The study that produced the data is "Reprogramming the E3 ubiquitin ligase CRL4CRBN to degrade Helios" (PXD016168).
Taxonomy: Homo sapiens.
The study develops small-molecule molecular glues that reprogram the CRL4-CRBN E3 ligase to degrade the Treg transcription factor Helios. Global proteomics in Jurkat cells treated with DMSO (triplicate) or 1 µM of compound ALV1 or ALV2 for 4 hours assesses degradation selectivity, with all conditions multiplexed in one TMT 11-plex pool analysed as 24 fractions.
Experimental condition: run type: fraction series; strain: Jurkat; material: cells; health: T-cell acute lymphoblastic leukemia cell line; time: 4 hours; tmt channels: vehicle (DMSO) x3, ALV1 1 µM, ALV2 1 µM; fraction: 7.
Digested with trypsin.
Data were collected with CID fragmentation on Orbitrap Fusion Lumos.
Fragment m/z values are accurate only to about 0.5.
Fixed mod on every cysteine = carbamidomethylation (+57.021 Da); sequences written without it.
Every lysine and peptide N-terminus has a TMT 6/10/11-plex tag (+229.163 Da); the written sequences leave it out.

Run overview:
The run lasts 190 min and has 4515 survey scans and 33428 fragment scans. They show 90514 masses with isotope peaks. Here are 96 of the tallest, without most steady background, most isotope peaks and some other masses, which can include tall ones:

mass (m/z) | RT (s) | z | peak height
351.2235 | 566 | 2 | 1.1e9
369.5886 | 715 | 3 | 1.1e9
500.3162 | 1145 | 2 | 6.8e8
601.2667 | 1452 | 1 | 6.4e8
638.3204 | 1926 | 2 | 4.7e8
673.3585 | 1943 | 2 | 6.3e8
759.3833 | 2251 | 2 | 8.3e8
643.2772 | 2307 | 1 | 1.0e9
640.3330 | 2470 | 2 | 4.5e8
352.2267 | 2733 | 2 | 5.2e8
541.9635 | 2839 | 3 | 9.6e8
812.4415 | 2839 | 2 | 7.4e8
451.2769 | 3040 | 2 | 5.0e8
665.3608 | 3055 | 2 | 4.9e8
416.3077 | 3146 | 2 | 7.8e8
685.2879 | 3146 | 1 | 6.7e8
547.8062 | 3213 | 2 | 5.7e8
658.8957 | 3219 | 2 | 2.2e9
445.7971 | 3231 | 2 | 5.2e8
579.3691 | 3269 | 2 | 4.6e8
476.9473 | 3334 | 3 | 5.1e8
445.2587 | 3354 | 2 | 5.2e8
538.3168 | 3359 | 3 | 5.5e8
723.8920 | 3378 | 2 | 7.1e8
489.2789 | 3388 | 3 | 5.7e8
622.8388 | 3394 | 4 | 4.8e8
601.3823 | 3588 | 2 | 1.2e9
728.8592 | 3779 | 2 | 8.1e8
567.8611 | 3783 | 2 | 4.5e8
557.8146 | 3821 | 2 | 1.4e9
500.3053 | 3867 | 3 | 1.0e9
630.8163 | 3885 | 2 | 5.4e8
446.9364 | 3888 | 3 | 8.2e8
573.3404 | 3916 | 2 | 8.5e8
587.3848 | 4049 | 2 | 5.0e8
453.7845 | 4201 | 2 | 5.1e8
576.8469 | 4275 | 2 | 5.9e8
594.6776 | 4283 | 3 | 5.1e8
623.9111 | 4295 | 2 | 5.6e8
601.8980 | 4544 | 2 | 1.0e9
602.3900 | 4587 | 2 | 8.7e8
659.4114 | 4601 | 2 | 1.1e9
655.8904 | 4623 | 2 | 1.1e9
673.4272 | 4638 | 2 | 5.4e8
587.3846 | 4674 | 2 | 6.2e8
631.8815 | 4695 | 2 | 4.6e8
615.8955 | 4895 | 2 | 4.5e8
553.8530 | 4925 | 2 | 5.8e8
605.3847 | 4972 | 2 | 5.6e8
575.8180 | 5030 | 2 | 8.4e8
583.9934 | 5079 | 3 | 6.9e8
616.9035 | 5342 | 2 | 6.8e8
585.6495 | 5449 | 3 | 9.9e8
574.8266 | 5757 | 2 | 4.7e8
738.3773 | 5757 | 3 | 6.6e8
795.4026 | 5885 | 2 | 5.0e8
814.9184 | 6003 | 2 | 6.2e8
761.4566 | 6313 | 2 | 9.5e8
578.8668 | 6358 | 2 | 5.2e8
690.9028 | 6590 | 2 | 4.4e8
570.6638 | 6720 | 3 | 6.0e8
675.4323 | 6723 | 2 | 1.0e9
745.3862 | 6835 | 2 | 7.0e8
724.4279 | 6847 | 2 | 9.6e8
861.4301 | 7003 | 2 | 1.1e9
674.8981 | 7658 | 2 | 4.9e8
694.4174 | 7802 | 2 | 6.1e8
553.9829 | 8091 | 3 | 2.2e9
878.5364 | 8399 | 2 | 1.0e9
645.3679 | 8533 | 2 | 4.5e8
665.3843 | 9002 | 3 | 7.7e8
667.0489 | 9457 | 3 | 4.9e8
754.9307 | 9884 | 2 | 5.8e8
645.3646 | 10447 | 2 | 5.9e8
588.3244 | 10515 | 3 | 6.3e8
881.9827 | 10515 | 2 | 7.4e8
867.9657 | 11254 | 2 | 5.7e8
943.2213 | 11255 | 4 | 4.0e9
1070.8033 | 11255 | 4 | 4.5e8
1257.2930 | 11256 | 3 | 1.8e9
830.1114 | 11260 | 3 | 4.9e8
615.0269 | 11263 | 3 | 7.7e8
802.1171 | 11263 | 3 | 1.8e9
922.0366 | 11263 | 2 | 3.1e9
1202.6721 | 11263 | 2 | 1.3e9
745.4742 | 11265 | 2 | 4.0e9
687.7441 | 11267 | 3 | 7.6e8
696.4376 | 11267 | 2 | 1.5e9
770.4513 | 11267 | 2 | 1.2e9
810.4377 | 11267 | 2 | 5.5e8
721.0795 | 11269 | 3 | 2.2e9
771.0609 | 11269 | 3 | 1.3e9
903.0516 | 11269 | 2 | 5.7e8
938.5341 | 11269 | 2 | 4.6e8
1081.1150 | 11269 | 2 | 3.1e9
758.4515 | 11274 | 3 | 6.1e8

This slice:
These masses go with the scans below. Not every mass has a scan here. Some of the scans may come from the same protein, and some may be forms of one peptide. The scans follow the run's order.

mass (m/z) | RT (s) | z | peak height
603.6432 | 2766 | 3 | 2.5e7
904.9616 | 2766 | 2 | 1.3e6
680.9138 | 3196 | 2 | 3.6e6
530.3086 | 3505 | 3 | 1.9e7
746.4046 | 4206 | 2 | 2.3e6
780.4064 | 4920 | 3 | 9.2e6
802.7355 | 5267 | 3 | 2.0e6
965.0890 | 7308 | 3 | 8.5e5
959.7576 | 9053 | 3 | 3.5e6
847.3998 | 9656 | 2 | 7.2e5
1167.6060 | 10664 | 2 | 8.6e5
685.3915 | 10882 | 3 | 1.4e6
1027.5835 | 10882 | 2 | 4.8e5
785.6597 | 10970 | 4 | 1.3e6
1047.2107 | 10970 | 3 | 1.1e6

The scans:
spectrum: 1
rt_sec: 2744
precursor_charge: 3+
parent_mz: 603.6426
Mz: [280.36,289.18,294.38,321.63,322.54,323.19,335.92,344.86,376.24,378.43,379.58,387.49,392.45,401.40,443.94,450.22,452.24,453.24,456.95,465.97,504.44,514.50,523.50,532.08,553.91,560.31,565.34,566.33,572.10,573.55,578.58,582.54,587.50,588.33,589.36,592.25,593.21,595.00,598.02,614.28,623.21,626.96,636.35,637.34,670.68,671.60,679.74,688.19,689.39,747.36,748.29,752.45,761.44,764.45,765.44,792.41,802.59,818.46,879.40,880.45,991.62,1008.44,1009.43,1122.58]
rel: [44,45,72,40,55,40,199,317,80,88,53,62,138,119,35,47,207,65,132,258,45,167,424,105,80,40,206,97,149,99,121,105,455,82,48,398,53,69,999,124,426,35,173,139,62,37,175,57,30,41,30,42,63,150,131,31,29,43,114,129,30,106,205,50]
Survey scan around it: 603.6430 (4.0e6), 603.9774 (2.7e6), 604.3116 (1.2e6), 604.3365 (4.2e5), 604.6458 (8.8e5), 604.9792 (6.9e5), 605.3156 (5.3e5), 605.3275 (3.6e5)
Marked peaks: 289.18 -> y2+ +NR, 452.24 -> y3+ +Y, 565.34 -> y4+ +L, 636.35 -> y5+ +A, 764.45 -> y6+ +Q, 879.40 -> y7+ +D, 1008.44 -> y8+ +E, 450.22 -> b2+ +GY, 294.38 -> b3++ +H, 344.86 -> b4++ +T, 401.40 -> b5++ +L, 465.97 -> b6++ +E, 523.50 -> b7++ +D, 587.50 -> b8++ +Q, 623.21 -> b9++ +A, 747.36 -> y6-NH3+, 456.95 -> b6-H2O++, 514.50 -> b7-H2O++, 614.28 -> b9-NH3++ or b9-H2O++, 598.02 -> prec-H2O+++, 453.24 -> y3+ isotope, 566.33 -> y4+ isotope
Leading candidate: GYHTLEDQALYNR - near certain
Source protein: Adenosine deaminase (ADA, P00813)

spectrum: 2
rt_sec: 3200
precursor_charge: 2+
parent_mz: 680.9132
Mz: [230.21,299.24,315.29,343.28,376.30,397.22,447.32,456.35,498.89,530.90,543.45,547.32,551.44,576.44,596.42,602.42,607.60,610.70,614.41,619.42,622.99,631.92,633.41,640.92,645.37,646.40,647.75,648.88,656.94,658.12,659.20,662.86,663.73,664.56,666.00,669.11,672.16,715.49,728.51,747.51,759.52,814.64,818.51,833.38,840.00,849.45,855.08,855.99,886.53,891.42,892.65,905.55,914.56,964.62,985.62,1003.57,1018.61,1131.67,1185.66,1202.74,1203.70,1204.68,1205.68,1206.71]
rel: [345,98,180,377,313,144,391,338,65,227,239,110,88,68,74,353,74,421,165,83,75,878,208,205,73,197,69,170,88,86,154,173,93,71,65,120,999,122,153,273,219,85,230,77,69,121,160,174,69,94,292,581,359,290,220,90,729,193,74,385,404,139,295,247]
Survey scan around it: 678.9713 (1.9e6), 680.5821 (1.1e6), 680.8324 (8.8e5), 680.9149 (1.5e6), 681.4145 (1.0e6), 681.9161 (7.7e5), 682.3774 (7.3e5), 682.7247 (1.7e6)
Marked peaks: 376.30 -> y1+ +K, 447.32 -> y2+ +A, 576.44 -> y3+ +E, 633.41 -> y4+ +G, 747.51 -> y5+ +N, 818.51 -> y6+ +A, 905.55 -> y7+ +S, 1018.61 -> y8+ +L, 343.28 -> b1+ +I, 456.35 -> b2+ +L, 543.45 -> b3+ +S, 614.41 -> b4+ +A, 728.51 -> b5+ +N, 914.56 -> b7+ +GE, 985.62 -> b8+ +A, 596.42 -> b4-H2O+, 315.29 -> a1+, 886.53 -> a7+, 672.16 -> prec-H2O++
Leading candidate: ILSANGEAK - near certain
Source protein: Plasma membrane calcium-transporting ATPase 1 (ATP2B1, P20020)

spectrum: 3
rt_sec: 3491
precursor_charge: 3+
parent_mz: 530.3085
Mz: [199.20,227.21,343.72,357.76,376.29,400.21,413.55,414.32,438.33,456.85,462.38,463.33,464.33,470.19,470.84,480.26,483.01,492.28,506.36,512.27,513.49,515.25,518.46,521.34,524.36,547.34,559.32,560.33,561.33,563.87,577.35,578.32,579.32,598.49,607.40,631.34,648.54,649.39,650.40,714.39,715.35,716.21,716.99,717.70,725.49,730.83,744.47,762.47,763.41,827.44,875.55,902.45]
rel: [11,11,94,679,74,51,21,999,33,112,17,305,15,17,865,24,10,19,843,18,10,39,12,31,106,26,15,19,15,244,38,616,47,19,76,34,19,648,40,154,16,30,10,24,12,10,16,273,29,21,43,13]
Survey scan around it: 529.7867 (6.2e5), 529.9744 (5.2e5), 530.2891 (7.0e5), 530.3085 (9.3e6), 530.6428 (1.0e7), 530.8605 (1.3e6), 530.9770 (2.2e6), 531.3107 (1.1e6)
Marked peaks: 376.29 -> y1+ +K, 463.33 -> y2+ +S, 578.32 -> y3+ +N(deam), 649.39 -> y4+ +A, 762.47 -> y5+ +L, 875.55 -> y6+ +L, 438.33 -> y6++, 480.26 -> b2+ +YS, 577.35 -> b3+ +P, 714.39 -> b4+ +H, 357.76 -> b4++, 827.44 -> b5+ +L, 414.32 -> b5++, 470.84 -> b6++ +L, 506.36 -> b7++ +A, 563.87 -> b8++ +N(deam), 607.40 -> b9++ +S, 631.34 -> y4-H2O+, 524.36 -> prec-H2O+++, 464.33 -> y2+ isotope, 579.32 -> y3+ isotope, 650.40 -> y4+ isotope, 715.35 -> b4+ isotope, 763.41 -> y5+ isotope
Leading candidate: YSPHLLAN(deam)SK - near certain
Source protein: Adenosine deaminase (ADA, P00813)

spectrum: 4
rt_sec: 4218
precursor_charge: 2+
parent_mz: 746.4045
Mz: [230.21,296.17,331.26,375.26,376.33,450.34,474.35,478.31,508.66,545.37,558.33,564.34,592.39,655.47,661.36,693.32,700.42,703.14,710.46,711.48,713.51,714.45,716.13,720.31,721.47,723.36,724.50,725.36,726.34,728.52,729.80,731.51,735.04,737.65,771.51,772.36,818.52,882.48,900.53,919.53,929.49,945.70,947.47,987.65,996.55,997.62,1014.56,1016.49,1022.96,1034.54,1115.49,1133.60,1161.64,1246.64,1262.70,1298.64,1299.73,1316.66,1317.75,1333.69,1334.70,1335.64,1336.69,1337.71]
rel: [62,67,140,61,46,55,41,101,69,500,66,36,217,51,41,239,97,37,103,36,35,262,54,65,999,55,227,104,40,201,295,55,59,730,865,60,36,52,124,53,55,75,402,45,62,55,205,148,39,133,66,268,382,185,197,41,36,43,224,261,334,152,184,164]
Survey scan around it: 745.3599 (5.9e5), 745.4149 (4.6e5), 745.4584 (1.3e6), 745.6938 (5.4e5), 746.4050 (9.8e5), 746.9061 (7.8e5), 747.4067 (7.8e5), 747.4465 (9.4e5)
Marked peaks: 545.37 -> y5+, 771.51 -> y7+ +PE, 900.53 -> y8+ +E, 1014.56 -> y9+ +N, 1161.64 -> y10+ +F, 331.26 -> b1+ +T, 478.31 -> b2+ +F, 592.39 -> b3+ +N, 721.47 -> b4+ +E, 818.52 -> b5+ +P, 947.47 -> b6+ +E, 1034.54 -> b7+ +S, 1133.60 -> b8+ +V, 1246.64 -> b9+ +I, 1317.75 -> b10+ +A, 882.48 -> y8-H2O+, 996.55 -> y9-H2O+, 929.49 -> b6-H2O+, 1016.49 -> b7-H2O+, 450.34 -> a2+, 564.34 -> a3+, 693.32 -> a4+, 919.53 -> a6+, 737.65 -> prec-H2O++, 772.36 -> y7+ isotope
Leading candidate: TFNEPESVIAR - near certain
Source protein: Bromodomain and WD repeat-containing protein 1 (BRWD1, Q9NSI6)

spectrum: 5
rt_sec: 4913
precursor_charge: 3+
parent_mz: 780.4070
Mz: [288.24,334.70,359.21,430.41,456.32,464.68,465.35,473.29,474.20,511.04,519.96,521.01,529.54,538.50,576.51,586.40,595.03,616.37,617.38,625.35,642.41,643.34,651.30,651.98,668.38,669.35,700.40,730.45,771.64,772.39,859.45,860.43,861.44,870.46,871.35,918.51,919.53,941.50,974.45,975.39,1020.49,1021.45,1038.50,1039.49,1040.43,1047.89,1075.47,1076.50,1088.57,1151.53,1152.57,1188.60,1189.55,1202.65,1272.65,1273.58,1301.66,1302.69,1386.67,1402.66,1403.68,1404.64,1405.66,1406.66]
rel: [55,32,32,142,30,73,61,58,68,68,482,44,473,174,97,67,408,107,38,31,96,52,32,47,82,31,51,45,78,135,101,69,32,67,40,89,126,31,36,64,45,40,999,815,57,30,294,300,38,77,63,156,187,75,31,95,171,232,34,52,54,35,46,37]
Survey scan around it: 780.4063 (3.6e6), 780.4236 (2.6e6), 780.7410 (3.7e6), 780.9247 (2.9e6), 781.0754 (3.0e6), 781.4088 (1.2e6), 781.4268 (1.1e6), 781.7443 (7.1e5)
Marked peaks: 474.20 -> y4+, 668.38 -> y6+ +GH, 334.70 -> y6++, 870.46 -> y8+ +SN(deam), 941.50 -> y9+ +A, 1038.50 -> y10+ +P, 519.96 -> y10++, 1151.53 -> y11+ +I, 576.51 -> y11++, 616.37 -> b4+, 730.45 -> b5+ +N, 859.45 -> b6+ +E, 430.41 -> b6++, 1075.47 -> b8+ +SE, 538.50 -> b8++, 1188.60 -> b9+ +I, 595.03 -> b9++, 1301.66 -> b10+ +I, 456.32 -> y4-H2O+, 1020.49 -> y10-H2O+, 642.41 -> b10-H2O++, 918.51 -> a7+, 617.38 -> b4+ isotope, 669.35 -> y6+ isotope, 860.43 -> b6+ isotope, 871.35 -> y8+ isotope, 1039.49 -> y10+ isotope, 1152.57 -> y11+ isotope
Leading candidate: SSLVNESEIIPASN(deam)GHEVAR - very likely
Source protein: Lymphoid enhancer-binding factor 1 (LEF1, Q9UJU2)

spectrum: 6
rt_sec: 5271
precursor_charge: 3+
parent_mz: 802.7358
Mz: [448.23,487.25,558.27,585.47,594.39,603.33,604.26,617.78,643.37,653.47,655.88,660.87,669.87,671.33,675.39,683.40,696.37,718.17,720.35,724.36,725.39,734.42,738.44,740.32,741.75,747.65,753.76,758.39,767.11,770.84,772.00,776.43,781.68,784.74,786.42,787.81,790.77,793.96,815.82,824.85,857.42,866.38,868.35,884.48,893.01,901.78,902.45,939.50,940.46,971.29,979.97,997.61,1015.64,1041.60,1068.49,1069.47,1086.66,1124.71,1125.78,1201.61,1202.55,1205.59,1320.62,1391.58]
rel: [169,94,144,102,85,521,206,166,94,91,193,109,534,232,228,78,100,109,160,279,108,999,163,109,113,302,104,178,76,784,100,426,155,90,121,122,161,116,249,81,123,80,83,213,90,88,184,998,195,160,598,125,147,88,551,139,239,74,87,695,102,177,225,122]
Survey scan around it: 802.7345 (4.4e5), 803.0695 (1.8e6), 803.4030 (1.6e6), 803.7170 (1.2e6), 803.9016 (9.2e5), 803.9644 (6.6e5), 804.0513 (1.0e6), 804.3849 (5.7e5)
Marked peaks: 448.23 -> y4+, 675.39 -> y6+ +AR, 776.43 -> y7+ +T, 939.50 -> y8+ +Y, 1068.49 -> y9+ +E, 1205.59 -> y10+ +H, 603.33 -> y10++, 1320.62 -> y11+ +D, 1391.58 -> y12+ +A, 696.37 -> y12++, 824.85 -> y15++ +GSL, 868.35 -> y16++ +S, 683.40 -> y19+++ +EAL, 487.25 -> b2+ +QE, 558.27 -> b3+ +A, 671.33 -> b4+ +L, 902.45 -> b7+ +SGS, 1015.64 -> b8+ +L, 1086.66 -> b9+ +A, 1201.61 -> b10+ +D, 669.87 -> b11++ +H, 734.42 -> b12++ +E, 866.38 -> b14++ +YT, 979.97 -> b16++ +AR, 747.65 -> b19+++ +PNA, 884.48 -> b7-H2O+, 997.61 -> b8-H2O+, 857.42 -> b14-H2O++, 893.01 -> b15-H2O++, 643.37 -> a4+, 660.87 -> y11++ or b11-H2O++, 758.39 -> b5+ or y7-H2O+, 815.82 -> b13++ or y15-H2O++, 940.46 -> y8+ isotope, 1069.47 -> y9+ isotope, 1202.55 -> b10+ isotope
Leading candidate: QEALSGSLADHEYTARPNAF - near certain
Source protein: Histone lysine demethylase PHF8 (PHF8, Q9UPP1)

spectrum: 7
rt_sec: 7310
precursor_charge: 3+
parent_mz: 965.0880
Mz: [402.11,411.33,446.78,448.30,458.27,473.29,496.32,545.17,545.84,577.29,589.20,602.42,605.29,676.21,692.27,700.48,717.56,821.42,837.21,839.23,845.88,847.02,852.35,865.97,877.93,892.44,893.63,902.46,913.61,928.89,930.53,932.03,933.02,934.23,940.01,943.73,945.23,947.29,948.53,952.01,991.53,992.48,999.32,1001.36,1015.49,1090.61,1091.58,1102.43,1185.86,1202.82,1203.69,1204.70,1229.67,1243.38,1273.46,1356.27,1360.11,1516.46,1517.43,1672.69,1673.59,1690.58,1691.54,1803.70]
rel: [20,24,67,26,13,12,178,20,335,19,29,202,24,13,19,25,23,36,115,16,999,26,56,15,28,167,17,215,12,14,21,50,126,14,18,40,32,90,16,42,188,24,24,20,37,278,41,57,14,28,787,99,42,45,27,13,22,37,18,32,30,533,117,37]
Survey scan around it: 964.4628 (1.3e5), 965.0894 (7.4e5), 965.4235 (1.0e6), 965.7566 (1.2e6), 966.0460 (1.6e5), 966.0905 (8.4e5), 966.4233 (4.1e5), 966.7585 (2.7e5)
Marked peaks: 448.30 -> y3+ +CIR, 852.35 -> y6+ +CDE, 1015.49 -> y7+ +Y, 1102.43 -> y8+ +S, 1273.46 -> y10+ +GN, 717.56 -> y11++ +C, 1690.58 -> y13+ +PC, 845.88 -> y13++, 1803.70 -> y14+ +I, 902.46 -> y14++, 952.01 -> y15++ +V, 458.27 -> b2+ +DI, 605.29 -> b3+ +M(ox), 821.42 -> b5+ +TD, 892.44 -> b6+ +A, 446.78 -> b6++, 991.53 -> b7+ +V, 496.32 -> b7++, 1090.61 -> b8+ +V, 545.84 -> b8++, 1203.69 -> b9+ +I, 602.42 -> b9++, 1360.11 -> b21++, 1672.69 -> y13-H2O+, 837.21 -> y13-NH3++ or y13-H2O++, 893.63 -> b6+ isotope, 1091.58 -> b8+ isotope, 1204.70 -> b9+ isotope, 1691.54 -> y13+ isotope
Leading candidate: DIM(ox)TDAVVIPCCGNSYCDECIR - near certain
Source protein: E3 ubiquitin-protein ligase RBBP6 (RBBP6, Q7Z6E9)

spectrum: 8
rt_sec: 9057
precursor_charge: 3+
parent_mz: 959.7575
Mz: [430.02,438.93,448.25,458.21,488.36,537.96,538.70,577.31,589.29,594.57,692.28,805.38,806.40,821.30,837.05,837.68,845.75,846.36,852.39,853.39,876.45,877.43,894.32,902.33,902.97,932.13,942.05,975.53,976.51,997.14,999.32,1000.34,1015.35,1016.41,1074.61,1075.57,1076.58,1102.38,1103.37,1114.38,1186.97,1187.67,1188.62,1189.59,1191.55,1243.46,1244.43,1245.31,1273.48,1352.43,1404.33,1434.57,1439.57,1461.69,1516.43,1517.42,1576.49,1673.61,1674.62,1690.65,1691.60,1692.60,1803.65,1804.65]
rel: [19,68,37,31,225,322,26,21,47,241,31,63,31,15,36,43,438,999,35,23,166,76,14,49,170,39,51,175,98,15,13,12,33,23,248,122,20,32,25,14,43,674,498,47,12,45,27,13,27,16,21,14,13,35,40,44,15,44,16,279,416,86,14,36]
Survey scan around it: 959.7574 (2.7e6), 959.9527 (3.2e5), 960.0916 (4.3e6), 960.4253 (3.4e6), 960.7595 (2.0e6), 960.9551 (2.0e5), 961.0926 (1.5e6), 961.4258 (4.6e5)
Against scan 7, this peptide measures about 15.99 Da lighter. The peaks in common include that scan's y6+, y7+, y8+, y10+, y13+, y13++, y14+ and y14++. Shifted by that mass, divided by the ion's charge: that scan's b3+ to 589.29, b5+ to 805.38, b6+ to 876.45, b7+ to 975.53, b7++ to 488.36.
Marked peaks: 448.25 -> y3+ +CIR, 577.31 -> y4+ +E, 692.28 -> y5+ +D, 852.39 -> y6+ +C, 1015.35 -> y7+ +Y, 1102.38 -> y8+ +S, 1273.48 -> y10+ +GN, 1690.65 -> y13+ +PCC, 845.75 -> y13++, 1803.65 -> y14+ +I, 902.33 -> y14++, 458.21 -> b2+ +DI, 589.29 -> b3+ +M, 805.38 -> b5+ +TD, 876.45 -> b6+ +A, 975.53 -> b7+ +V, 488.36 -> b7++, 1074.61 -> b8+ +V, 537.96 -> b8++, 1187.67 -> b9+ +I, 594.57 -> b9++, 932.13 -> b15++, 1673.61 -> y13-NH3+, 806.40 -> b5+ isotope, 853.39 -> y6+ isotope, 877.43 -> b6+ isotope, 976.51 -> b7+ isotope, 1016.41 -> y7+ isotope, 1075.57 -> b8+ isotope, 1103.37 -> y8+ isotope, 1188.62 -> b9+ isotope, 1674.62 -> y13-NH3+ isotope
Leading candidate: DIMTDAVVIPCCGNSYCDECIR - near certain
Source protein: E3 ubiquitin-protein ligase RBBP6 (RBBP6, Q7Z6E9)

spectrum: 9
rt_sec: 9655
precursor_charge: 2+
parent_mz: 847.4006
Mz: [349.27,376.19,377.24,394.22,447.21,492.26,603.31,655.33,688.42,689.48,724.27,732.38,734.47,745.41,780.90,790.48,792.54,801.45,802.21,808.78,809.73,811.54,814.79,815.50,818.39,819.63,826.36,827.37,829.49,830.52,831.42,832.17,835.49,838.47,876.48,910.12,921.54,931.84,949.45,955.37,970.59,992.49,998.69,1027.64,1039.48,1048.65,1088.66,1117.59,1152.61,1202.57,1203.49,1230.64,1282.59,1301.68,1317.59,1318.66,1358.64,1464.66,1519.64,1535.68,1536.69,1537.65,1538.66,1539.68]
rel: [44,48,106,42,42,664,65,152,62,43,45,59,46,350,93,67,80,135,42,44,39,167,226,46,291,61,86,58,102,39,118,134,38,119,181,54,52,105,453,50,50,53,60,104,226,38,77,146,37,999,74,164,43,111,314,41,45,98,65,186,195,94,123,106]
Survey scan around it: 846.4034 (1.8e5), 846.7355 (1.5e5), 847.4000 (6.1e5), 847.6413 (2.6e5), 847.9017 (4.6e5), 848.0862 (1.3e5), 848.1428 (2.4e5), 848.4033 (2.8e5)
Marked peaks: no assignments
Leading candidate: unidentified

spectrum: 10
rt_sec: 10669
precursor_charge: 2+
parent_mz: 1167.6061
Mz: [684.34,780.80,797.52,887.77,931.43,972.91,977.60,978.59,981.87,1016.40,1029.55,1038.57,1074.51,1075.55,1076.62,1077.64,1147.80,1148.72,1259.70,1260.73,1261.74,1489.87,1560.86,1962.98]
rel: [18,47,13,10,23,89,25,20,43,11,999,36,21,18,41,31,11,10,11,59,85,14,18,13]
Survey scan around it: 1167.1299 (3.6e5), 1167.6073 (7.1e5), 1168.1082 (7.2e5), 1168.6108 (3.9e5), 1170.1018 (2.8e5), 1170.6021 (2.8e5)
Marked peaks: 1074.51 -> y11+, 977.60 -> b6+, 1076.62 -> b7+ +V, 1260.73 -> b9+ +AI, 978.59 -> b6+ isotope, 1075.55 -> y11+ isotope, 1077.64 -> b7+ isotope
Leading candidate: YQQQTVVAIDLAGDETIPGS - toss-up
Source protein: Adenosine deaminase (ADA, P00813), if the peptide is right

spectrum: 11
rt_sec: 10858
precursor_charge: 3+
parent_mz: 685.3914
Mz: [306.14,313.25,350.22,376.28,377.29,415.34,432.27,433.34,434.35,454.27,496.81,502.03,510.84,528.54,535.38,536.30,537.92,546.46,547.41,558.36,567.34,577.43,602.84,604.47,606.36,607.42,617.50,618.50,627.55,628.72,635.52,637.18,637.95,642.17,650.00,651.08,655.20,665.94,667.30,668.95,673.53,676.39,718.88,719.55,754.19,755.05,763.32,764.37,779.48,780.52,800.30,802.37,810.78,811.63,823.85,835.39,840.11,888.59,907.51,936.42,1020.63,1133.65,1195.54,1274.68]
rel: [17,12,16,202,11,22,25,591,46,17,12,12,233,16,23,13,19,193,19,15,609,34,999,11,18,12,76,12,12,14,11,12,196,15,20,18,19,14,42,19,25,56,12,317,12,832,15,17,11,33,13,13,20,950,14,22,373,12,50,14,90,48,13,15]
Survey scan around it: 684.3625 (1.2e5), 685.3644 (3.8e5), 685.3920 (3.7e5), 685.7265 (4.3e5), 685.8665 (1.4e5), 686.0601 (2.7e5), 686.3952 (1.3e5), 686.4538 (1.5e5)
Marked peaks: 376.28 -> y1+ +K, 433.34 -> y2+ +G, 546.46 -> y3+ +I, 617.50 -> y4+ +A, 780.52 -> y5+ +Y, 577.43 -> b3+ +YAI, 637.95 -> b10++, 719.55 -> b11++ +Y, 755.05 -> b12++ +A, 811.63 -> b13++ +I, 840.11 -> b14++ +G, 415.34 -> y2-H2O+, 377.29 -> y1+ isotope, 434.35 -> y2+ isotope, 547.41 -> y3+ isotope, 618.50 -> y4+ isotope
Leading candidate: YAIPTIDAEAYAIGK - very likely
Source protein: E3 ubiquitin-protein ligase RBBP6 (RBBP6, Q7Z6E9)

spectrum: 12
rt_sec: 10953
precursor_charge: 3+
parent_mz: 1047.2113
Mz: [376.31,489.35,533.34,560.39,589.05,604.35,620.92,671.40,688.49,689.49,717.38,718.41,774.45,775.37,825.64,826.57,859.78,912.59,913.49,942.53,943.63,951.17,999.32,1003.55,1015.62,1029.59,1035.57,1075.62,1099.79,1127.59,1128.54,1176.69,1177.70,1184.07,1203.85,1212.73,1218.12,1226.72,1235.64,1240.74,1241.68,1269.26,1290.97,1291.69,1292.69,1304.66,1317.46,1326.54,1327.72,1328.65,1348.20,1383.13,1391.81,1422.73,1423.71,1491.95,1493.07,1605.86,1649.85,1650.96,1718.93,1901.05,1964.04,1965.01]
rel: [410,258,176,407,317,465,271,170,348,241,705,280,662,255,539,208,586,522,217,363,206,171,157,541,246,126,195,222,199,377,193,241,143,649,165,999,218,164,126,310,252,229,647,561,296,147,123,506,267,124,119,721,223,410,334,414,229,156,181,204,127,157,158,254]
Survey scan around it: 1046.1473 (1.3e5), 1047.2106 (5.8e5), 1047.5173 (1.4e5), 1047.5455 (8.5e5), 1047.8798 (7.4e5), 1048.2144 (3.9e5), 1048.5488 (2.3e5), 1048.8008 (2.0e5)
Marked peaks: 376.31 -> y1+ +K, 489.35 -> y2+ +L, 560.39 -> y3+ +A, 688.49 -> y4+ +Q, 912.59 -> y6+ +SH, 1075.62 -> y7+ +Y, 1176.69 -> y8+ +T, 589.05 -> y8++, 1291.69 -> y9+ +D, 1422.73 -> y10+ +M, 1649.85 -> y12+ +NL, 1099.79 -> y17++, 1184.07 -> y19++ +PA, 1304.66 -> y22++ +ALG, 533.34 -> b3+ +ESS, 604.35 -> b4+ +A, 717.38 -> b5+ +L, 774.45 -> b6+ +G, 942.53 -> b8+ +PA, 1127.59 -> b10+ +GQ, 1240.74 -> b11+ +L, 620.92 -> b11++, 859.78 -> b15++, 1964.04 -> b17+ +MD, 1226.72 -> b21++, 1290.97 -> b22++ +Q, 1326.54 -> b23++ +A, 1383.13 -> b24++ +L, 825.64 -> y5+ or y12++, 718.41 -> b5+ isotope, 775.37 -> b6+ isotope, 913.49 -> y6+ isotope, 943.63 -> b8+ isotope, 1128.54 -> b10+ isotope, 1177.70 -> y8+ isotope, 1241.68 -> b11+ isotope, 1292.69 -> y9+ isotope, 1423.71 -> y10+ isotope, 1650.96 -> y12+ isotope
Leading candidate: ESSALGPAGQLSYNLMDTYSHQALK - near certain
Source protein: Histone lysine demethylase PHF8 (PHF8, Q9UPP1)

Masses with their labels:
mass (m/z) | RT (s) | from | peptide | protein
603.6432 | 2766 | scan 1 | GYHTLEDQALYNR | ADA
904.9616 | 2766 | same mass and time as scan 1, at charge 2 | GYHTLEDQALYNR | ADA
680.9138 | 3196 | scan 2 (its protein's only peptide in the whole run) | ILSANGEAK | ATP2B1 (rests on one peptide)
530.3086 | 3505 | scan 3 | YSPHLLAN(deam)SK | ADA
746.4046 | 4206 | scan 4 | TFNEPESVIAR | BRWD1
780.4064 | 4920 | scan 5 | SSLVNESEIIPASN(deam)GHEVAR | LEF1
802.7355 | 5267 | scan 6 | QEALSGSLADHEYTARPNAF | PHF8
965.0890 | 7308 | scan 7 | DIM(ox)TDAVVIPCCGNSYCDECIR | RBBP6
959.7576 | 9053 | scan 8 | DIMTDAVVIPCCGNSYCDECIR | RBBP6
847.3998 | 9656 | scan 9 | unknown | -
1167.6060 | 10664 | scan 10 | YQQQTVVAIDLAGDETIPGS (uncertain) | ADA, if the peptide is right
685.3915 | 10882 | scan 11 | YAIPTIDAEAYAIGK | RBBP6
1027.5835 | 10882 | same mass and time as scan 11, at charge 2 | YAIPTIDAEAYAIGK | RBBP6
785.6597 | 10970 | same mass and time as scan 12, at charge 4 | ESSALGPAGQLSYNLMDTYSHQALK | PHF8
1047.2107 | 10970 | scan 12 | ESSALGPAGQLSYNLMDTYSHQALK | PHF8

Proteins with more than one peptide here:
- Scans 1 and 3: 2 peptides of Adenosine deaminase (ADA, P00813). These scans cover residues 102-111 and 239-251 of its 363 residues. Scan 10 may belong here too.
- Scans 6 and 12: 2 peptides of Histone lysine demethylase PHF8 (PHF8, Q9UPP1). These scans cover residues 546-570 and 978-997 of its 1060 residues.
- Scans 7, 8 and 11: 2 peptides of E3 ubiquitin-protein ligase RBBP6 (RBBP6, Q7Z6E9). These scans cover residues 218-232 and 264-285 of its 1792 residues.